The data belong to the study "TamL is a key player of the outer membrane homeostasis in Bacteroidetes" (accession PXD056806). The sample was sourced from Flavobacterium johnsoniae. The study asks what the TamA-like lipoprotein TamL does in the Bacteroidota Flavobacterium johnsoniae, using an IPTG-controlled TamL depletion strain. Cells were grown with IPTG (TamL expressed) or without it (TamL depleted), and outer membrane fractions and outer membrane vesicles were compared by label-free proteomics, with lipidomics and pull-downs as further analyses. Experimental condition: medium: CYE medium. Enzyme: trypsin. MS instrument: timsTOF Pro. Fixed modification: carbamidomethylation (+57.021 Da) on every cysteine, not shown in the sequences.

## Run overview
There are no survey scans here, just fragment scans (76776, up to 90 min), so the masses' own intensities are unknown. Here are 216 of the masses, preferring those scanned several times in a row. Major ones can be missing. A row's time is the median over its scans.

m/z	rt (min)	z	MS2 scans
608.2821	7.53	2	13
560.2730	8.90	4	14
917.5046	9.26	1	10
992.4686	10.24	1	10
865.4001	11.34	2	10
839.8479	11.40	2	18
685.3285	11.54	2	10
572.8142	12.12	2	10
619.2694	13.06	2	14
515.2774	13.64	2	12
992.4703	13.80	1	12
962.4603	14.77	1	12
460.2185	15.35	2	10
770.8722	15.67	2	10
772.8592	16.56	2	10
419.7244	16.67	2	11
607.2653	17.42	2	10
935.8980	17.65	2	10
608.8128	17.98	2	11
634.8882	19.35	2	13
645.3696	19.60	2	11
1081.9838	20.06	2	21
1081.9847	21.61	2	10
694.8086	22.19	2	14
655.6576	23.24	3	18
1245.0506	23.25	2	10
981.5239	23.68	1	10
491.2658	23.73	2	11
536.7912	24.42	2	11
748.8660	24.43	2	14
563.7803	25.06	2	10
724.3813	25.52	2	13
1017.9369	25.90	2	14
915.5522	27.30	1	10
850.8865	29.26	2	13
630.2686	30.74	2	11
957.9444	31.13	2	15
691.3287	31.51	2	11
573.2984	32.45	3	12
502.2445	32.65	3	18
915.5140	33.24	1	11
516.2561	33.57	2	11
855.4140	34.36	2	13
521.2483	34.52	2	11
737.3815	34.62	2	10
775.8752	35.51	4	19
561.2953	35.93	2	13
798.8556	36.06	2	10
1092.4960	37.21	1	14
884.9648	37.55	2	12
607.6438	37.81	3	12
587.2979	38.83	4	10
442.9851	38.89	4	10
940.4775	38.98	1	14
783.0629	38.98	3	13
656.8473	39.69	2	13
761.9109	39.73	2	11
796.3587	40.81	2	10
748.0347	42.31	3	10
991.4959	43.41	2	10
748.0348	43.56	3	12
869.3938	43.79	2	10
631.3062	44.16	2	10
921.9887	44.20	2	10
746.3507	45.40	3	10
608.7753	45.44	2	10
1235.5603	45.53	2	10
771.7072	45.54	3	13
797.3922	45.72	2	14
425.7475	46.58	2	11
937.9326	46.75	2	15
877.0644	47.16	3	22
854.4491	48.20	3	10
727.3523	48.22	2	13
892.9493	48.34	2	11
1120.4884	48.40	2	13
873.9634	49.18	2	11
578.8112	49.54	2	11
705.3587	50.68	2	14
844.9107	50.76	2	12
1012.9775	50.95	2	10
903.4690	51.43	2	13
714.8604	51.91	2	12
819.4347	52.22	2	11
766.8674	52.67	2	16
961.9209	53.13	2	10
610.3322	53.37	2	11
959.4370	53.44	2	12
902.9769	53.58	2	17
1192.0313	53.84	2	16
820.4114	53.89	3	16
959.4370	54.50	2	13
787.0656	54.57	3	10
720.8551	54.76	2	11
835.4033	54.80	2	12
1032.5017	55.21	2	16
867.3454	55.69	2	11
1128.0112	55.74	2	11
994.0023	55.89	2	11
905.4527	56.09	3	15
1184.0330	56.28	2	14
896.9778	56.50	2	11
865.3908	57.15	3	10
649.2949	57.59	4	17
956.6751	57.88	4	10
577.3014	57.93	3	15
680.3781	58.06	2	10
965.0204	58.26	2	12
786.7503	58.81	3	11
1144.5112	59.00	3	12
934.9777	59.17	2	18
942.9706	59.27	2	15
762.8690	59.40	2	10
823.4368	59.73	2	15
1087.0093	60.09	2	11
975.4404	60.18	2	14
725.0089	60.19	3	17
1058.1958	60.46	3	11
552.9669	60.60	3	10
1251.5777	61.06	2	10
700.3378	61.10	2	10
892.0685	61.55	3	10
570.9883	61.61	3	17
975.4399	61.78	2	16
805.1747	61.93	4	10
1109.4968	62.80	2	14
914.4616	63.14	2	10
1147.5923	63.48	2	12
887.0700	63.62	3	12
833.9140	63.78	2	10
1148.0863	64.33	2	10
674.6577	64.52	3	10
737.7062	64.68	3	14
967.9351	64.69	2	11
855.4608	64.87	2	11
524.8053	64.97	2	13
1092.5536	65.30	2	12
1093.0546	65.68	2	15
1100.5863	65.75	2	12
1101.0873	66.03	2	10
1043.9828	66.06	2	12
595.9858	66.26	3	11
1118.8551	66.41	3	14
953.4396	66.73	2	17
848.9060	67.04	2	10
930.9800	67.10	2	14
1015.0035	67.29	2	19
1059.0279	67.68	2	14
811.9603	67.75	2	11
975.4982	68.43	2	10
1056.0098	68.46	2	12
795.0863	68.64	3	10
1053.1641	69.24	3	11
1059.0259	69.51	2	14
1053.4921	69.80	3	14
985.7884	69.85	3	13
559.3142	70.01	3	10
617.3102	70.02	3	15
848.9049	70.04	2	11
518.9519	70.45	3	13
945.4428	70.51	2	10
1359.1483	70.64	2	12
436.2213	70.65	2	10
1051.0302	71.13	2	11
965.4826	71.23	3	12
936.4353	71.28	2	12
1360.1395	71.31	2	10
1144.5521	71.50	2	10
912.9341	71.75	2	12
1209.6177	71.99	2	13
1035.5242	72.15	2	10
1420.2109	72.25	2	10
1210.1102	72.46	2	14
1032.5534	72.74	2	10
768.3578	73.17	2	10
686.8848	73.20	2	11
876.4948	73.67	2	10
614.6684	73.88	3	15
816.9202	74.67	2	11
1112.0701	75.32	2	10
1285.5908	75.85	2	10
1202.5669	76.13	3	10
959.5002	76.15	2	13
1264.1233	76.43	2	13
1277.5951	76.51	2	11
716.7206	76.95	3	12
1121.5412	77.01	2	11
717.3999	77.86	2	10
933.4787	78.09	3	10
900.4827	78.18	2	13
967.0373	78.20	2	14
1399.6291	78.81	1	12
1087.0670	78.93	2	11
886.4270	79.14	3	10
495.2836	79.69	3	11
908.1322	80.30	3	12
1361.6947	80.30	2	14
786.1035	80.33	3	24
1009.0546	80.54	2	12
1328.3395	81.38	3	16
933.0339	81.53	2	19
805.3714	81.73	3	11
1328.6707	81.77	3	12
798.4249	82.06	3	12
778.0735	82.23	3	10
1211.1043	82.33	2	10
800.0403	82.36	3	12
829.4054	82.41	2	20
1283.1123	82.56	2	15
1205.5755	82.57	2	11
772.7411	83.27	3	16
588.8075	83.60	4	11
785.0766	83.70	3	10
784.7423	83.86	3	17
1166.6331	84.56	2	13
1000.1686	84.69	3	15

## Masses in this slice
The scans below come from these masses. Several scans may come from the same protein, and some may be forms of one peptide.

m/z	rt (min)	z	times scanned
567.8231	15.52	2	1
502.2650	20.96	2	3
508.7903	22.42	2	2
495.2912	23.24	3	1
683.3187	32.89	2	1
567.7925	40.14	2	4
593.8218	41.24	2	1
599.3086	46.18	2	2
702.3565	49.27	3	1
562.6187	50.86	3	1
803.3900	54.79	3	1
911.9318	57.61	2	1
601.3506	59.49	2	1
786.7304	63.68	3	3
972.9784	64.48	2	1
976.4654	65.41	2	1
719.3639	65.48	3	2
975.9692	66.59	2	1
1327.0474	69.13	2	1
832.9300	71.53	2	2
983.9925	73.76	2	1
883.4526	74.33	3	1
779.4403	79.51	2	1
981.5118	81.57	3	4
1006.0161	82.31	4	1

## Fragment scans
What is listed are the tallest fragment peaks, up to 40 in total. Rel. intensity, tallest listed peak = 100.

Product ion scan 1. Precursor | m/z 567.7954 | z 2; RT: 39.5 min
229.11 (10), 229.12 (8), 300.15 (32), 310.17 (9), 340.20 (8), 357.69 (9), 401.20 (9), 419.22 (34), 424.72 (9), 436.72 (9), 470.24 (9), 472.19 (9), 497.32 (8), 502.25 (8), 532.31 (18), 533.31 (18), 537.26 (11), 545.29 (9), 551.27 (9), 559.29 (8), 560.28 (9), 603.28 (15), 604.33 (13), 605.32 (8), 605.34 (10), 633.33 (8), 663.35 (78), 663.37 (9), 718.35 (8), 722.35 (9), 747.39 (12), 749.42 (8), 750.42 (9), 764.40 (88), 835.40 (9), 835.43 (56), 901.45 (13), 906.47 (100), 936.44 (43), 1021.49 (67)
Ranking: unidentified

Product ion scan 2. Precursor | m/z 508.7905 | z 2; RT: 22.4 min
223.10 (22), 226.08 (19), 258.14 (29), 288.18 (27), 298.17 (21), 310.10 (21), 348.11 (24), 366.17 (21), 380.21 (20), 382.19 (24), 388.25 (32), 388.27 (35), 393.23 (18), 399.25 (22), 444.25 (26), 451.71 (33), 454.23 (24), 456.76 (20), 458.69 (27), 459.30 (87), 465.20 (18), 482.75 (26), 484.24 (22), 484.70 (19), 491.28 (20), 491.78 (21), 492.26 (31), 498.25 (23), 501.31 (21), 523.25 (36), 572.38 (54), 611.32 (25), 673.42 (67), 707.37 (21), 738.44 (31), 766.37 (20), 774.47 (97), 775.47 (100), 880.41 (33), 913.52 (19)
Ranking:
#1 NQTTLALQK	99%
Fragment ions: b2-NH3 (226.08), y3 (388.25), internal QTTL (444.25), y4 (459.30), y5 (572.38), b6-H2O (611.32), y6 (673.42), y7 (774.47)

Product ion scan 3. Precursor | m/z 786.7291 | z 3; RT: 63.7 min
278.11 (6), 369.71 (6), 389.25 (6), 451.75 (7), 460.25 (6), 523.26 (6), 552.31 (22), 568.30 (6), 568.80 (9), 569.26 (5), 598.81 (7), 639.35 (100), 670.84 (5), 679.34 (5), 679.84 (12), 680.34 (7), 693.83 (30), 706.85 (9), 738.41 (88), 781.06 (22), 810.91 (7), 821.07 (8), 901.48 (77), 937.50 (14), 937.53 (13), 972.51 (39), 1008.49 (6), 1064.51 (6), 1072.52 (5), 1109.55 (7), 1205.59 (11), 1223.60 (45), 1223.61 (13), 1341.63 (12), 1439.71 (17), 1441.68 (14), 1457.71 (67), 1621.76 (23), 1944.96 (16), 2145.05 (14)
Ranking:
#1 TLQASHVTVN[Deamidated]GNYAYVSYITR	95%
Fragment ions: internal NY (278.11), y6^2 (369.71), y3 (389.25), b9-H2O^2 (460.25), y4 (552.31), y9^2 (568.30), y5 (639.35), b13^2 (693.83), y6 (738.41), parent-NH3^3 (781.06), y7 (901.48), b9 (937.50), y8 (972.51), y18^2 (1008.49), y19^2 (1072.52), b11 (1109.55), b12-H2O (1205.59), b12 (1223.61), b14-H2O (1439.71), b14 (1457.71), y14 (1621.76), y17 (1944.96)

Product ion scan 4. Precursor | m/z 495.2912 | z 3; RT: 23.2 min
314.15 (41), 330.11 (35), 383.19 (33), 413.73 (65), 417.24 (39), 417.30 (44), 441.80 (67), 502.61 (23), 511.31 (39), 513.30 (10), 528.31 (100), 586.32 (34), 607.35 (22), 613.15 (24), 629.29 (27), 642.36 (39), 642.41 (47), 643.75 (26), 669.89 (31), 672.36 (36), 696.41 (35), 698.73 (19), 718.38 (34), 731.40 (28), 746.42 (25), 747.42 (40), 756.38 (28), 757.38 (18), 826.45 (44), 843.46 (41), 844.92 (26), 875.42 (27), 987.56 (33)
Ranking: no reliable match

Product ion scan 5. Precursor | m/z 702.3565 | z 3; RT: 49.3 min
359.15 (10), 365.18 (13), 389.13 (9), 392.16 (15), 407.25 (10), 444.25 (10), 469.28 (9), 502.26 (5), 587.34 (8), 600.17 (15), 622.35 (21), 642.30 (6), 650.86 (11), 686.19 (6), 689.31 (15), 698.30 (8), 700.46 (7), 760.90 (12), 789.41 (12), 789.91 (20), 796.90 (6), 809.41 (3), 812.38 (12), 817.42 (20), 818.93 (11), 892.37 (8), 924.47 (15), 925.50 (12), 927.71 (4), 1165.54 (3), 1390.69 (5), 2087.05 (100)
Ranking: no reliable match

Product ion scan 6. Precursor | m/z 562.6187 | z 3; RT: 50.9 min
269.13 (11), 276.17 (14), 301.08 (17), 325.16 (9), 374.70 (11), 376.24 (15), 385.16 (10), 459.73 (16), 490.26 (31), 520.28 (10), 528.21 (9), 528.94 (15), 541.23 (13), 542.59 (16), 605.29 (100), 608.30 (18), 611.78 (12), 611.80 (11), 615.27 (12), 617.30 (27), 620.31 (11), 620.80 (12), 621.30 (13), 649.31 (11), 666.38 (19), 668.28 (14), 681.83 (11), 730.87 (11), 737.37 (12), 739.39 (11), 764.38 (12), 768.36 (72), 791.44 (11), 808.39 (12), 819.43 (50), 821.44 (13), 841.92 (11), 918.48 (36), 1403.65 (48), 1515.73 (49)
Ranking:
#1 GLLYKDEVYDDSIR	90%
Fragment ions: y4 (490.26), internal LYKD (520.28), y5 (605.29), y10-NH3^2 (611.78), y10^2 (620.31), y10^2 isotope (620.80), y6 (768.36), a7 (791.44), b7 (819.43), b8 (918.48), y12 (1515.73)

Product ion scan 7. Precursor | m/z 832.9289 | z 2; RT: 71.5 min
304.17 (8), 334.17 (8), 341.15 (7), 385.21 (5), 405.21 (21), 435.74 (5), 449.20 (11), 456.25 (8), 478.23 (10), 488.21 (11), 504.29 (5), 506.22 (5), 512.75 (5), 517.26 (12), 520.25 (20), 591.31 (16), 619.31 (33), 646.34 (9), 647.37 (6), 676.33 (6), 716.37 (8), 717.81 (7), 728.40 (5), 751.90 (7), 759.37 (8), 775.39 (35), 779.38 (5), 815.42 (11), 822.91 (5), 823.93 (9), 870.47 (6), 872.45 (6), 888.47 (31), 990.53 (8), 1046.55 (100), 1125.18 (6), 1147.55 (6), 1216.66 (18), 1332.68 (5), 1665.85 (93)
Ranking:
#1 YAVDGIGTIEQITER	99%
Fragment ions: y2 (304.17), b3 (334.17), internal VDGI (385.21), y3 (405.21), y7-H2O^2 (435.74), b4 (449.20), a5 (478.23), b5-H2O (488.21), b5 (506.22), a6 (591.31), b6 (619.31), y5 (646.34), b7 (676.33), b8-H2O (759.37), y6 (775.39), parent-H2O^2 (823.93), y7-H2O (870.47), b9-H2O (872.45), y7 (888.47), y9 (1046.55), b11 (1147.55), y11 (1216.66)

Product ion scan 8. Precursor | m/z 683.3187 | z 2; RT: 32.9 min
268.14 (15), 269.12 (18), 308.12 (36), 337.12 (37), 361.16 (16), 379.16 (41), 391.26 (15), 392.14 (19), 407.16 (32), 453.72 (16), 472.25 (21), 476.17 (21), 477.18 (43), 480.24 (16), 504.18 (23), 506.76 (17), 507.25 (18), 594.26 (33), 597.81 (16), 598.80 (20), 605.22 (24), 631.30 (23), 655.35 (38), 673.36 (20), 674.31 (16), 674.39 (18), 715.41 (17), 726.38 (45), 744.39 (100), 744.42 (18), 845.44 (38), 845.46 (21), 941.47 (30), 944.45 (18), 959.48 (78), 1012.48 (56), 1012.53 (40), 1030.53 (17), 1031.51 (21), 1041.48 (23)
Ranking: unknown

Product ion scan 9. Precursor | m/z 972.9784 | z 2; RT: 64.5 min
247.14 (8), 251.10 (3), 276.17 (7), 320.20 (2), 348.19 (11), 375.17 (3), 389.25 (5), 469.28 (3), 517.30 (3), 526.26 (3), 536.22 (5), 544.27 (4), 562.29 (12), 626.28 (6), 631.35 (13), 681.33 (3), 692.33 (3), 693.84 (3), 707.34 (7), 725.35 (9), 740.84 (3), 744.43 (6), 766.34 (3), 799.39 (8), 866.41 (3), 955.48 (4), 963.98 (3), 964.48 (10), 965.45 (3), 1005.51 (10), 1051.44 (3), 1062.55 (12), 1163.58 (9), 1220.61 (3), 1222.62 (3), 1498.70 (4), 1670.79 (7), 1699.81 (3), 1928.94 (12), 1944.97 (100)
Ranking:
#1 VFTVDYGTGCTINQITR	99%
Fragment ions: b2 (247.14), y2 (276.17), a3 (320.20), b3 (348.19), y3 (389.25), y4 (517.30), b5-H2O (544.27), b5 (562.29), y5 (631.35), y12^2 (692.33), b6-H2O (707.34), b6 (725.35), y13-H2O^2 (740.84), y6 (744.43), y14^2 (799.39), parent-H2O^2 (963.98), parent-NH3^2 (964.48), y8 (1005.51), y9 (1062.55), y10 (1163.58), y11 (1220.61), y13 (1498.70)

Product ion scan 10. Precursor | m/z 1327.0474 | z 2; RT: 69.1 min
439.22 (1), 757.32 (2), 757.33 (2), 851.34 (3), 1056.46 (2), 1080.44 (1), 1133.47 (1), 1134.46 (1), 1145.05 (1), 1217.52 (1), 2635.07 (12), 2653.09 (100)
Ranking:
#1 DGLTDAYDNNAMGVCADLCASEYK	60%
#2 none of these	40%
Fragment ions: y3 (439.22), y6 (757.32), b8 (851.34), y9 (1056.46), parent (2653.09)

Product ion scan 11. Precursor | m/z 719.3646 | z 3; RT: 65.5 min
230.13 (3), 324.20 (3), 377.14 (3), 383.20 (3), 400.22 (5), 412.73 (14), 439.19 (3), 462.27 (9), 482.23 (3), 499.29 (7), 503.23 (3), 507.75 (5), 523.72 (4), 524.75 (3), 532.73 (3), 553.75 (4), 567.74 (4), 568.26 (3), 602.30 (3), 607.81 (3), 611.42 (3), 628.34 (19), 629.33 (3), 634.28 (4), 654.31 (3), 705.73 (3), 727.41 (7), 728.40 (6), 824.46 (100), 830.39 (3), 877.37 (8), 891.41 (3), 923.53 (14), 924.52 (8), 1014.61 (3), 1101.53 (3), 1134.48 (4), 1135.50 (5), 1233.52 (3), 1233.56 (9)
Ranking:
#1 AWDAGKFDNEVVPVEVPQR	99%
Fragment ions: a2 (230.13), y3-NH3 (383.20), y3 (400.22), y7^2 (412.73), y8^2 (462.27), y4 (499.29), b9^2 (503.23), b10^2 (567.74), y5 (628.34), y6 (727.41), y7 (824.46), b8 (891.41), y8 (923.53), b10 (1134.48), b11 (1233.56)

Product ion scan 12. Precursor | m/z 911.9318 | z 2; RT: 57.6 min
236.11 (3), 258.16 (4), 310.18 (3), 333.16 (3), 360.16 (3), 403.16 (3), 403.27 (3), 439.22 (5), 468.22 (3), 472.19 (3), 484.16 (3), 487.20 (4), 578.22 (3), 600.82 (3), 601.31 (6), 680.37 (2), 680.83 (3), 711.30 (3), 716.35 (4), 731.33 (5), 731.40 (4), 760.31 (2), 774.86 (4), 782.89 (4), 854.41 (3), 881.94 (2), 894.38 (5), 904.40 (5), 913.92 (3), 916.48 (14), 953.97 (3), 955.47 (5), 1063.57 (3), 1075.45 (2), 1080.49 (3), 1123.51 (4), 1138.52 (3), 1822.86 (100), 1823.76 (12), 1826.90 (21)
Ranking:
#1 LYDACHFGGADLAIGSR	90%
Fragment ions: y12^2 (600.82), y13^2 (680.83), y14^2 (716.35), b6 (760.31), y10 (916.48), y11 (1063.57)

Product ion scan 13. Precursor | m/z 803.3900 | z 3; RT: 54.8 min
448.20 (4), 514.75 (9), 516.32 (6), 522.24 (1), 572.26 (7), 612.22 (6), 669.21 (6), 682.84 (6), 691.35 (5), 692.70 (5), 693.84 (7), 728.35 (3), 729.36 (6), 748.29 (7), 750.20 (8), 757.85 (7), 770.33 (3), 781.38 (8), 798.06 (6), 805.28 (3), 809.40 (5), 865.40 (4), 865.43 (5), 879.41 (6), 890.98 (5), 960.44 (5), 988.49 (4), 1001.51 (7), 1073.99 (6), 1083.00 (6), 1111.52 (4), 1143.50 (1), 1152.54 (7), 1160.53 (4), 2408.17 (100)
Ranking:
#1 KVNFYEIENKDYHSFYSPK	90%
Fragment ions: y8^2 (514.75), y9^2 (572.26), y6 (728.35), y12^2 (757.85), b6 (781.38), y7 (865.43), y15^2 (960.44), b17-H2O^2 (1073.99), b17^2 (1083.00), y9 (1143.50), parent (2408.17)

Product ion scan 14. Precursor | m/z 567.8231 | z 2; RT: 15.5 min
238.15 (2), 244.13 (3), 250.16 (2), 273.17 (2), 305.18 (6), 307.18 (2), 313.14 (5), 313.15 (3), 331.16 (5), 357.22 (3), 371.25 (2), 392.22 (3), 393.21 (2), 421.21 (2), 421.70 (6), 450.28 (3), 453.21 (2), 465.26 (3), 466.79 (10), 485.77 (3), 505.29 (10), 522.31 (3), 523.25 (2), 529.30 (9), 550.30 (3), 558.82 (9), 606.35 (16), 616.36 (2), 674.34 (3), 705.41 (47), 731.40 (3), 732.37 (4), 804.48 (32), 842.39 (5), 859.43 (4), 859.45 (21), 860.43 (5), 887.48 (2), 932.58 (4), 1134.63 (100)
Ranking:
#1 SDKVVTLSGTK	99%
Fragment ions: internal DK (244.13), y3 (305.18), b3-H2O (313.15), b3 (331.16), y4 (392.22), y9^2 (466.79), b10-H2O^2 (485.77), y5 (505.29), b5 (529.30), parent-H2O^2 (558.82), y6 (606.35), y7 (705.41), y8 (804.48), b9 (887.48), y9 (932.58), parent (1134.63)

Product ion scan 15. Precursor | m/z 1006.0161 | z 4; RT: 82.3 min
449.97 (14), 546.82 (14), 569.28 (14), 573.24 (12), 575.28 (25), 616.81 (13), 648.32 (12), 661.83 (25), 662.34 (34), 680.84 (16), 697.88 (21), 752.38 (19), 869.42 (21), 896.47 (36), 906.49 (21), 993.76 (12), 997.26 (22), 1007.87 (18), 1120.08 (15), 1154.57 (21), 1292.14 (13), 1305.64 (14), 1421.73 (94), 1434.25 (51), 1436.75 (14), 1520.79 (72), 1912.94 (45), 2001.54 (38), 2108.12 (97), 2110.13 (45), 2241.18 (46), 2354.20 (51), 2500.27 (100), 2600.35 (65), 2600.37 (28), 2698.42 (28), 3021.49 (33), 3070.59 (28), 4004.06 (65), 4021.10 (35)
Ranking:
#1 DVDKDPLLGSNPAVVFN[Deamidated]MPLSSGLLTDKLTTNYLESR	35%
#2 DVDKDPLLGSNPAVVFNMPLSSGLLTDKLTTNYLESR picked at isotope +1	20%
#3 none of these	45%
Either deamidation, or the instrument picked a heavier isotope.
Fragment ions (top candidate): b11-NH3^2 (569.28), b13^2 (661.83), b13^2 isotope (662.34), b15-NH3^2 (752.38), b8 (896.47), y20^2 (1120.08), b11 (1154.57), y23-NH3^2 (1292.14), b13-NH3 (1305.64), b14 (1421.73), y26^2 (1434.25), b15 (1520.79), y19 (2108.12), y21 (2354.20), y23 (2600.35)

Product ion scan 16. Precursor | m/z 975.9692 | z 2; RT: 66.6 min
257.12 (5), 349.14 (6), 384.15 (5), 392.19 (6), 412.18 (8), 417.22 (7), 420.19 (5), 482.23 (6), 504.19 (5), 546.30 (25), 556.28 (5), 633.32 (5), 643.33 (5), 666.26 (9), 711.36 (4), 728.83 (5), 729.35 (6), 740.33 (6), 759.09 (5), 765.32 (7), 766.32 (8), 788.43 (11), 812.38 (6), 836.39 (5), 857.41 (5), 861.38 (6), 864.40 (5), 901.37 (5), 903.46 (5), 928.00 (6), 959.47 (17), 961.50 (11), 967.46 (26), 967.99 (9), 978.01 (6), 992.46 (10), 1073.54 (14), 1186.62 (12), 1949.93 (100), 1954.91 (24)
Ranking:
#1 ANAYDMVLNGNEIGGGSIR	90%
Fragment ions: b4 (420.19), y6 (546.30), b6 (666.26), b7 (765.32), y8 (788.43), b8-NH3 (861.38), parent-NH3^2 (967.46), b9 (992.46), y11 (1073.54), y12 (1186.62)

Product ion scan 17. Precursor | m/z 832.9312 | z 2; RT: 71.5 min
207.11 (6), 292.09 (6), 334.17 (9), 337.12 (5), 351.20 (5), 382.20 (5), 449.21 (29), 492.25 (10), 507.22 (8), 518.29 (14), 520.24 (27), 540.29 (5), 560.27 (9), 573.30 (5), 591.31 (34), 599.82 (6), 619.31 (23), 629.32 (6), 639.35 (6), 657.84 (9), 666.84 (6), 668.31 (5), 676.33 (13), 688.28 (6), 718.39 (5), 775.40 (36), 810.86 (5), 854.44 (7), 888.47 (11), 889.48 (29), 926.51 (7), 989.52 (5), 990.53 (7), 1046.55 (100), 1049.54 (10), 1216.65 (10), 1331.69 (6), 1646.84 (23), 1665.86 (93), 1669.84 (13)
Same precursor as scan 7 and at about the same time. The peaks in common include that scan's b3, b4, b6, b7, y6, y7, y9 and y11.
Ranking:
#1 YAVDGIGTIEQITER	99%
Fragment ions: a2 (207.11), b3 (334.17), b4 (449.21), y4 (518.29), a6 (591.31), y11-H2O^2 (599.82), b6 (619.31), y5-NH3 (629.32), y12-NH3^2 (657.84), b7 (676.33), y6 (775.40), y7 (888.47), y8 (989.52), y9 (1046.55), y11 (1216.65), y12 (1331.69)

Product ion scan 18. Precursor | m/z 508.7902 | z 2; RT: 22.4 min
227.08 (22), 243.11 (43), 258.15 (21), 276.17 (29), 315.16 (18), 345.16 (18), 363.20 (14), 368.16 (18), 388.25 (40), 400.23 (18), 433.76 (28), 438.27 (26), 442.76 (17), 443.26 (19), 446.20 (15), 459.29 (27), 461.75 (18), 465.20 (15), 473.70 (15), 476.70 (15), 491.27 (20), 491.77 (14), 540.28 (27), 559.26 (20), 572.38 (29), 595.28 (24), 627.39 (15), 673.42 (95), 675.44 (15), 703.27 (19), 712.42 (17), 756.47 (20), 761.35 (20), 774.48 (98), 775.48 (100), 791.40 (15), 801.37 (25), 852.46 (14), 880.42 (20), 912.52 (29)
Same precursor as scan 2 and at about the same time. Shared peaks include scan 2's y3, y4, y5, y6 and y7.
Ranking:
#1 NQTTLALQK	99%
Fragment ions: b2 (243.11), y2-NH3 (258.15), y3 (388.25), y8-H2O^2 (442.76), y8-H2O^2 isotope (443.26), y4 (459.29), b5-H2O (540.28), y5 (572.38), y6 (673.42), y7-H2O (756.47), y7 (774.48), b8-H2O (852.46)

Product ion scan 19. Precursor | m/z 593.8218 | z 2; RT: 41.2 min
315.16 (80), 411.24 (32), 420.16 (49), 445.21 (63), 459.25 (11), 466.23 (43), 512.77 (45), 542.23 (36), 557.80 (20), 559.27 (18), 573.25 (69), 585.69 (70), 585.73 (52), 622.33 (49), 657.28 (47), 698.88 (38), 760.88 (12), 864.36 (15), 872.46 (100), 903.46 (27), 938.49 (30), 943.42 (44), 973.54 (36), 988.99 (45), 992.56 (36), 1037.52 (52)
Ranking:
#1 TNVISIGEPEK	60%
#2 none of these	40%
Fragment ions: b3 (315.16), y5 (559.27), y8 (872.46)

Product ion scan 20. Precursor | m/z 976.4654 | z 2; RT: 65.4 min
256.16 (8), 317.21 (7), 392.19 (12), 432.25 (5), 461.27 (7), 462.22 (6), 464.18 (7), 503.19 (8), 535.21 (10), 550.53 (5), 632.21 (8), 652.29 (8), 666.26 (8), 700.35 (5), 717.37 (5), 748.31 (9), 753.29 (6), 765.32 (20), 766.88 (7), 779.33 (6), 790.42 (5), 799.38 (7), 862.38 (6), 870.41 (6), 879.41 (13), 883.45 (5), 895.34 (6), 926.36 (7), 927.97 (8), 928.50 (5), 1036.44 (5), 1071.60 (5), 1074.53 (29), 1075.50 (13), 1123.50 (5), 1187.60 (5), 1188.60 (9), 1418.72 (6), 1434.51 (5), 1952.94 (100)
Relative to scan 16, the neutral mass is about 0.99 Da heavier. Recurring here: scan 16's b6 and b7. Moved by the same mass: that scan's y11 to 1074.53, y12 to 1187.60.
Ranking:
#1 ANAYDMVLN[Deamidated]GNEIGGGSIR	60%
#2 ANAYDMVLNGN[Deamidated]EIGGGSIR	20%
#3 none of these	20%
Positional isomers that this scan does not fully resolve.
Fragment ions (top candidate): y4 (432.25), b5 (535.21), b6 (666.26), y14-H2O^2 (700.35), b7-NH3 (748.31), b7 (765.32), y15^2 (766.88), y11 (1074.53), y12 (1187.60)

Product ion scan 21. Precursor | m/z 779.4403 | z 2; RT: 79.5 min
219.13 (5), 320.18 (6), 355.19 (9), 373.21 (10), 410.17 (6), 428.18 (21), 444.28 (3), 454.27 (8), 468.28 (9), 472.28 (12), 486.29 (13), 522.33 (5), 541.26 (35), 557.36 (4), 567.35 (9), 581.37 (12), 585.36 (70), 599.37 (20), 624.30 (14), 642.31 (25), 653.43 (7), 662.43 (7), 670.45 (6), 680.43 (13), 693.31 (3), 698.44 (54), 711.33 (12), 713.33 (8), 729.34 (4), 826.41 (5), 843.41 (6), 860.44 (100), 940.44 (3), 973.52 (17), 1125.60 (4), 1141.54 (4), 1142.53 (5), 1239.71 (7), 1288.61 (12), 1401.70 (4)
Ranking:
#1 LVTSALIPNTDITSL	90%
Fragment ions: y2 (219.13), y3 (320.18), internal TSAL (373.21), internal PNTD (428.18), a5 (444.28), b5-H2O (454.27), b5 (472.28), internal PNTDI (541.26), a6 (557.36), b6-H2O (567.35), b6 (585.36), internal PNTDIT (642.31), a7 (670.45), b7-H2O (680.43), b7 (698.44), y8-NH3 (843.41), y8 (860.44), y9 (973.52), b11 (1125.60)

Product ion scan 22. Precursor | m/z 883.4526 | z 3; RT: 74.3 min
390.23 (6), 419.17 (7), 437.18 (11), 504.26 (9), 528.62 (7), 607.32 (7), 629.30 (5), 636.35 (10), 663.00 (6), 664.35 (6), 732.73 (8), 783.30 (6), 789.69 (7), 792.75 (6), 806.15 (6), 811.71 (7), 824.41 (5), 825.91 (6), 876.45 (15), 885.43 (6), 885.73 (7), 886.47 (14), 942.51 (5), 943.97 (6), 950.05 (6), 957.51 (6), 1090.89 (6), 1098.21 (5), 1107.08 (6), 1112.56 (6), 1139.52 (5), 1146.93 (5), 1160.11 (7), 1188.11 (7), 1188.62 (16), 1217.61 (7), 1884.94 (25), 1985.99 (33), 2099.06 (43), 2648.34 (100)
Ranking:
#1 WSYILTDGENVIQTAEKNPISNR	90%
Fragment ions: b3-H2O (419.17), b3 (437.18), y16-H2O^2 (876.45), y8 (957.51), y10-NH3 (1112.56), y21^2 (1188.11), y21^2 isotope (1188.62), y17 (1884.94), y18 (1985.99), y19 (2099.06), parent (2648.34)

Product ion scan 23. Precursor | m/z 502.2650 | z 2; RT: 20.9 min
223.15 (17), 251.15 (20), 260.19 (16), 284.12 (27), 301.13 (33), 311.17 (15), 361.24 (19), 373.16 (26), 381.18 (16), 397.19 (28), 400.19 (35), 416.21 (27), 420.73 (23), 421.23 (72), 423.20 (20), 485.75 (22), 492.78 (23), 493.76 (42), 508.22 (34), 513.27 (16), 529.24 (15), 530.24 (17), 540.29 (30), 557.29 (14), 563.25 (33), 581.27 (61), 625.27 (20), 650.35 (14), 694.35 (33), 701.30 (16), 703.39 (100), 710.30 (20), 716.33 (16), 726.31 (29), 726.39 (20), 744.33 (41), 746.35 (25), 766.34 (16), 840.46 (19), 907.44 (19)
Ranking:
#1 YHLDNTLK	95%
Fragment ions: y2 (260.19), b2 (301.13), y3 (361.24), y7^2 (420.73), parent-NH3^2 (493.76), b4 (529.24), b5-H2O (625.27), y6 (703.39), a6 (716.33), b6-H2O (726.31), b6 (744.33), y7 (840.46)

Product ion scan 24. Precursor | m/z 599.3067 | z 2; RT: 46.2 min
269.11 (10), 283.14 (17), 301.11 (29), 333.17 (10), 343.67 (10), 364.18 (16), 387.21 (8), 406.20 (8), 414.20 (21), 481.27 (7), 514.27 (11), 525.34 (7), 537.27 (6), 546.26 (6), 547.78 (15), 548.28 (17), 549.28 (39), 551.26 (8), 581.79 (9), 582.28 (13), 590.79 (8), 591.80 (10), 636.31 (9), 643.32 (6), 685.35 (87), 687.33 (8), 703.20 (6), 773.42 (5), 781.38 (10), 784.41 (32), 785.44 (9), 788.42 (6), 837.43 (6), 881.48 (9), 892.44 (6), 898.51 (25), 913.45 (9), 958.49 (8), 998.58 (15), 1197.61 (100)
Ranking:
#1 NGELVHMLER	99%
Fragment ions: b3 (301.11), b4 (414.20), y4 (548.28), parent-NH3^2 (590.79), y5 (685.35), b7 (781.38), y6 (784.41), parent (1197.61)

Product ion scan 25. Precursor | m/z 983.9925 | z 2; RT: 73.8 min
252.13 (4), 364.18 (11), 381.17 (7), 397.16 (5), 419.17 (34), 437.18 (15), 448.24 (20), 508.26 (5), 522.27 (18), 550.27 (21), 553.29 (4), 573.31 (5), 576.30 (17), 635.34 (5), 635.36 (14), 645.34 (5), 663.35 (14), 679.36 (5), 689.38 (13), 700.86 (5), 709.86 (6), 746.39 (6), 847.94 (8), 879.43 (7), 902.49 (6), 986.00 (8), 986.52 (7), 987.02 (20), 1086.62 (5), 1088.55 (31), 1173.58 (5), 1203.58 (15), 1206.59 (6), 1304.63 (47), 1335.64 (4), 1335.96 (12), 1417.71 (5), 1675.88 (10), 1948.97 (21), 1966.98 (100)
Against scan 22, this peptide measures about 681.37 Da lighter. Recurring here: that scan's b3. Shifted by that mass: that scan's y17 to 1203.58 (y11 here), y18 to 1304.63 (y12 here), y19 to 1417.71 (y13 here).
Ranking:
#1 WSYILTDGENVIQTAEK	99%
Fragment ions: b3-H2O (419.17), b3 (437.18), y4 (448.24), a4 (522.27), b4 (550.27), y5 (576.30), b5-H2O (645.34), b5 (663.35), y6 (689.38), b6-H2O (746.39), b7 (879.43), y8 (902.49), y10 (1088.55), y11 (1203.58), y12 (1304.63), y13 (1417.71), y15-H2O (1675.88), parent (1966.98)

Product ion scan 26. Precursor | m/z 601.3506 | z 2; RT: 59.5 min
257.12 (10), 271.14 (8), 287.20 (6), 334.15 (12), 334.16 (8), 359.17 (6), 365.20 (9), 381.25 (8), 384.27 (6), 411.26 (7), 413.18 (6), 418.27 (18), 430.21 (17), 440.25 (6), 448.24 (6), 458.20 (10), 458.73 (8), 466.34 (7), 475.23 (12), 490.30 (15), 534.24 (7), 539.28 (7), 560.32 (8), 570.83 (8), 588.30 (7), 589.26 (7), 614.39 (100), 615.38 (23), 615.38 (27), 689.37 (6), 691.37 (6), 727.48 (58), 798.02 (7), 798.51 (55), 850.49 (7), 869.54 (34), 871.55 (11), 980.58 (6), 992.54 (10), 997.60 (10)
Ranking:
#1 VFGNGLLEKPK	60%
#2 none of these	40%
Fragment ions: b5-NH3 (458.20), b5 (475.23), y5 (614.39), y6 (727.48)

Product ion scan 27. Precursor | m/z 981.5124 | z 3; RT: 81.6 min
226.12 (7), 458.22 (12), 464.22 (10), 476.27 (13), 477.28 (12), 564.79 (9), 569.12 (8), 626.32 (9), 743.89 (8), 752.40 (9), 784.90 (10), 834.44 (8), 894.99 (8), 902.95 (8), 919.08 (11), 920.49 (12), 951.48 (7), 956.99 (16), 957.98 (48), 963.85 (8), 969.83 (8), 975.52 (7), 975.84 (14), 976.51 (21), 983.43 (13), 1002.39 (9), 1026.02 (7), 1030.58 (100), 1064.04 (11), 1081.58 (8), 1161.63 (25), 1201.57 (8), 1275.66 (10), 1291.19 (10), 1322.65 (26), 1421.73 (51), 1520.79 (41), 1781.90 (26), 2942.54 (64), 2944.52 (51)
Ranking:
#1 DVDKDPLLGSNPAVVFNMPLSSGLLTDK	90%
Fragment ions: b4 (458.22), y4 (476.27), b12^2 (626.32), b15-NH3^2 (752.40), b16^2 (834.44), y17^2 (894.99), b18^2 (956.99), parent-H2O^3 (975.52), parent-NH3^3 (975.84), y10 (1030.58), y11 (1161.63), y12 (1275.66), b13 (1322.65), b14 (1421.73), b15 (1520.79), b17 (1781.90), parent (2942.54)

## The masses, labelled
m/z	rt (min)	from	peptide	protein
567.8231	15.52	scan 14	SDKVVTLSGTK	LVIVD repeat protein (A5FFN4)
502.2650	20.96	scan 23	YHLDNTLK	Nucleotidyl transferase (A5FN27)
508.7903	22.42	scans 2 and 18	NQTTLALQK	LVIVD repeat protein (A5FFN4)
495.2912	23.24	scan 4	unknown	-
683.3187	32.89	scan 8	unknown	-
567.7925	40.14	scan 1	unknown	-
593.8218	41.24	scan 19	TNVISIGEPEK (uncertain)	Conserved hypothetical membrane protein (A5FH48), if the peptide is right
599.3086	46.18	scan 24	NGELVHMLER	Putative bacilliredoxin, YphP/YqiW family (A0A1M5RDR2)
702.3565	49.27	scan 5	unknown	-
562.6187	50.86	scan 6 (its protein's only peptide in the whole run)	GLLYKDEVYDDSIR	S1 motif domain-containing protein (A0A1M5V0R8) (rests on one peptide)
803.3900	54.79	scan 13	KVNFYEIENKDYHSFYSPK	Nucleotidyl transferase (A5FN27)
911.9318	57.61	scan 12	LYDACHFGGADLAIGSR	Dolichol-phosphate mannosyltransferase (A0A1M5TCZ8)
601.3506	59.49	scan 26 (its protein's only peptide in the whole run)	VFGNGLLEKPK (uncertain)	Xylosidase (A0A1J7BSS1), if the peptide is right (rests on one peptide)
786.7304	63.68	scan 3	TLQASHVTVN[Deamidated]GNYAYVSYITR	LVIVD repeat protein (A5FFN4)
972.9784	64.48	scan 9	VFTVDYGTGCTINQITR	Lipoprotein (A0A1M5KWX8)
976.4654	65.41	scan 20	ANAYDMVLN[Deamidated]GNEIGGGSIR (uncertain)	aspS, if the peptide is right
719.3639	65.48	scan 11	AWDAGKFDNEVVPVEVPQR	acetyl-CoA C-acetyltransferase (A5FB08)
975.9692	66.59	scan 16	ANAYDMVLNGNEIGGGSIR	aspS
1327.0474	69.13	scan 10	DGLTDAYDNNAMGVCADLCASEYK (uncertain)	acetyl-CoA C-acetyltransferase (A5FB08), if the peptide is right
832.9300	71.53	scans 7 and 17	YAVDGIGTIEQITER	adk
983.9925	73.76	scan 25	WSYILTDGENVIQTAEK	Nucleotidyl transferase (A5FN27)
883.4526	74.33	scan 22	WSYILTDGENVIQTAEKNPISNR	Nucleotidyl transferase (A5FN27)
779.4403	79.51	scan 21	LVTSALIPNTDITSL	LVIVD repeat protein (A5FFN4)
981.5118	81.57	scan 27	DVDKDPLLGSNPAVVFNMPLSSGLLTDK	LVIVD repeat protein (A5FFN4)
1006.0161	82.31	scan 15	DVDKDPLLGSNPAVVFN[Deamidated]MPLSSGLLTDKLTTNYLESR (only a guess)	LVIVD repeat protein (A5FFN4), if the peptide is right

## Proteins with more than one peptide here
- Scans 2, 3, 14, 18, 21 and 27: 5 peptides of LVIVD repeat protein (Fjoh_2960, A5FFN4). These scans cover residues 92-112, 133-147, 161-188, 245-255 and 261-269 of its 540 residues. Scan 15 may belong here too.
- Scans 13, 22, 23 and 25: 4 peptides of Nucleotidyl transferase (Fjoh_0349, A5FN27). These scans cover residues 63-70, 144-166 and 213-231 of its 240 residues.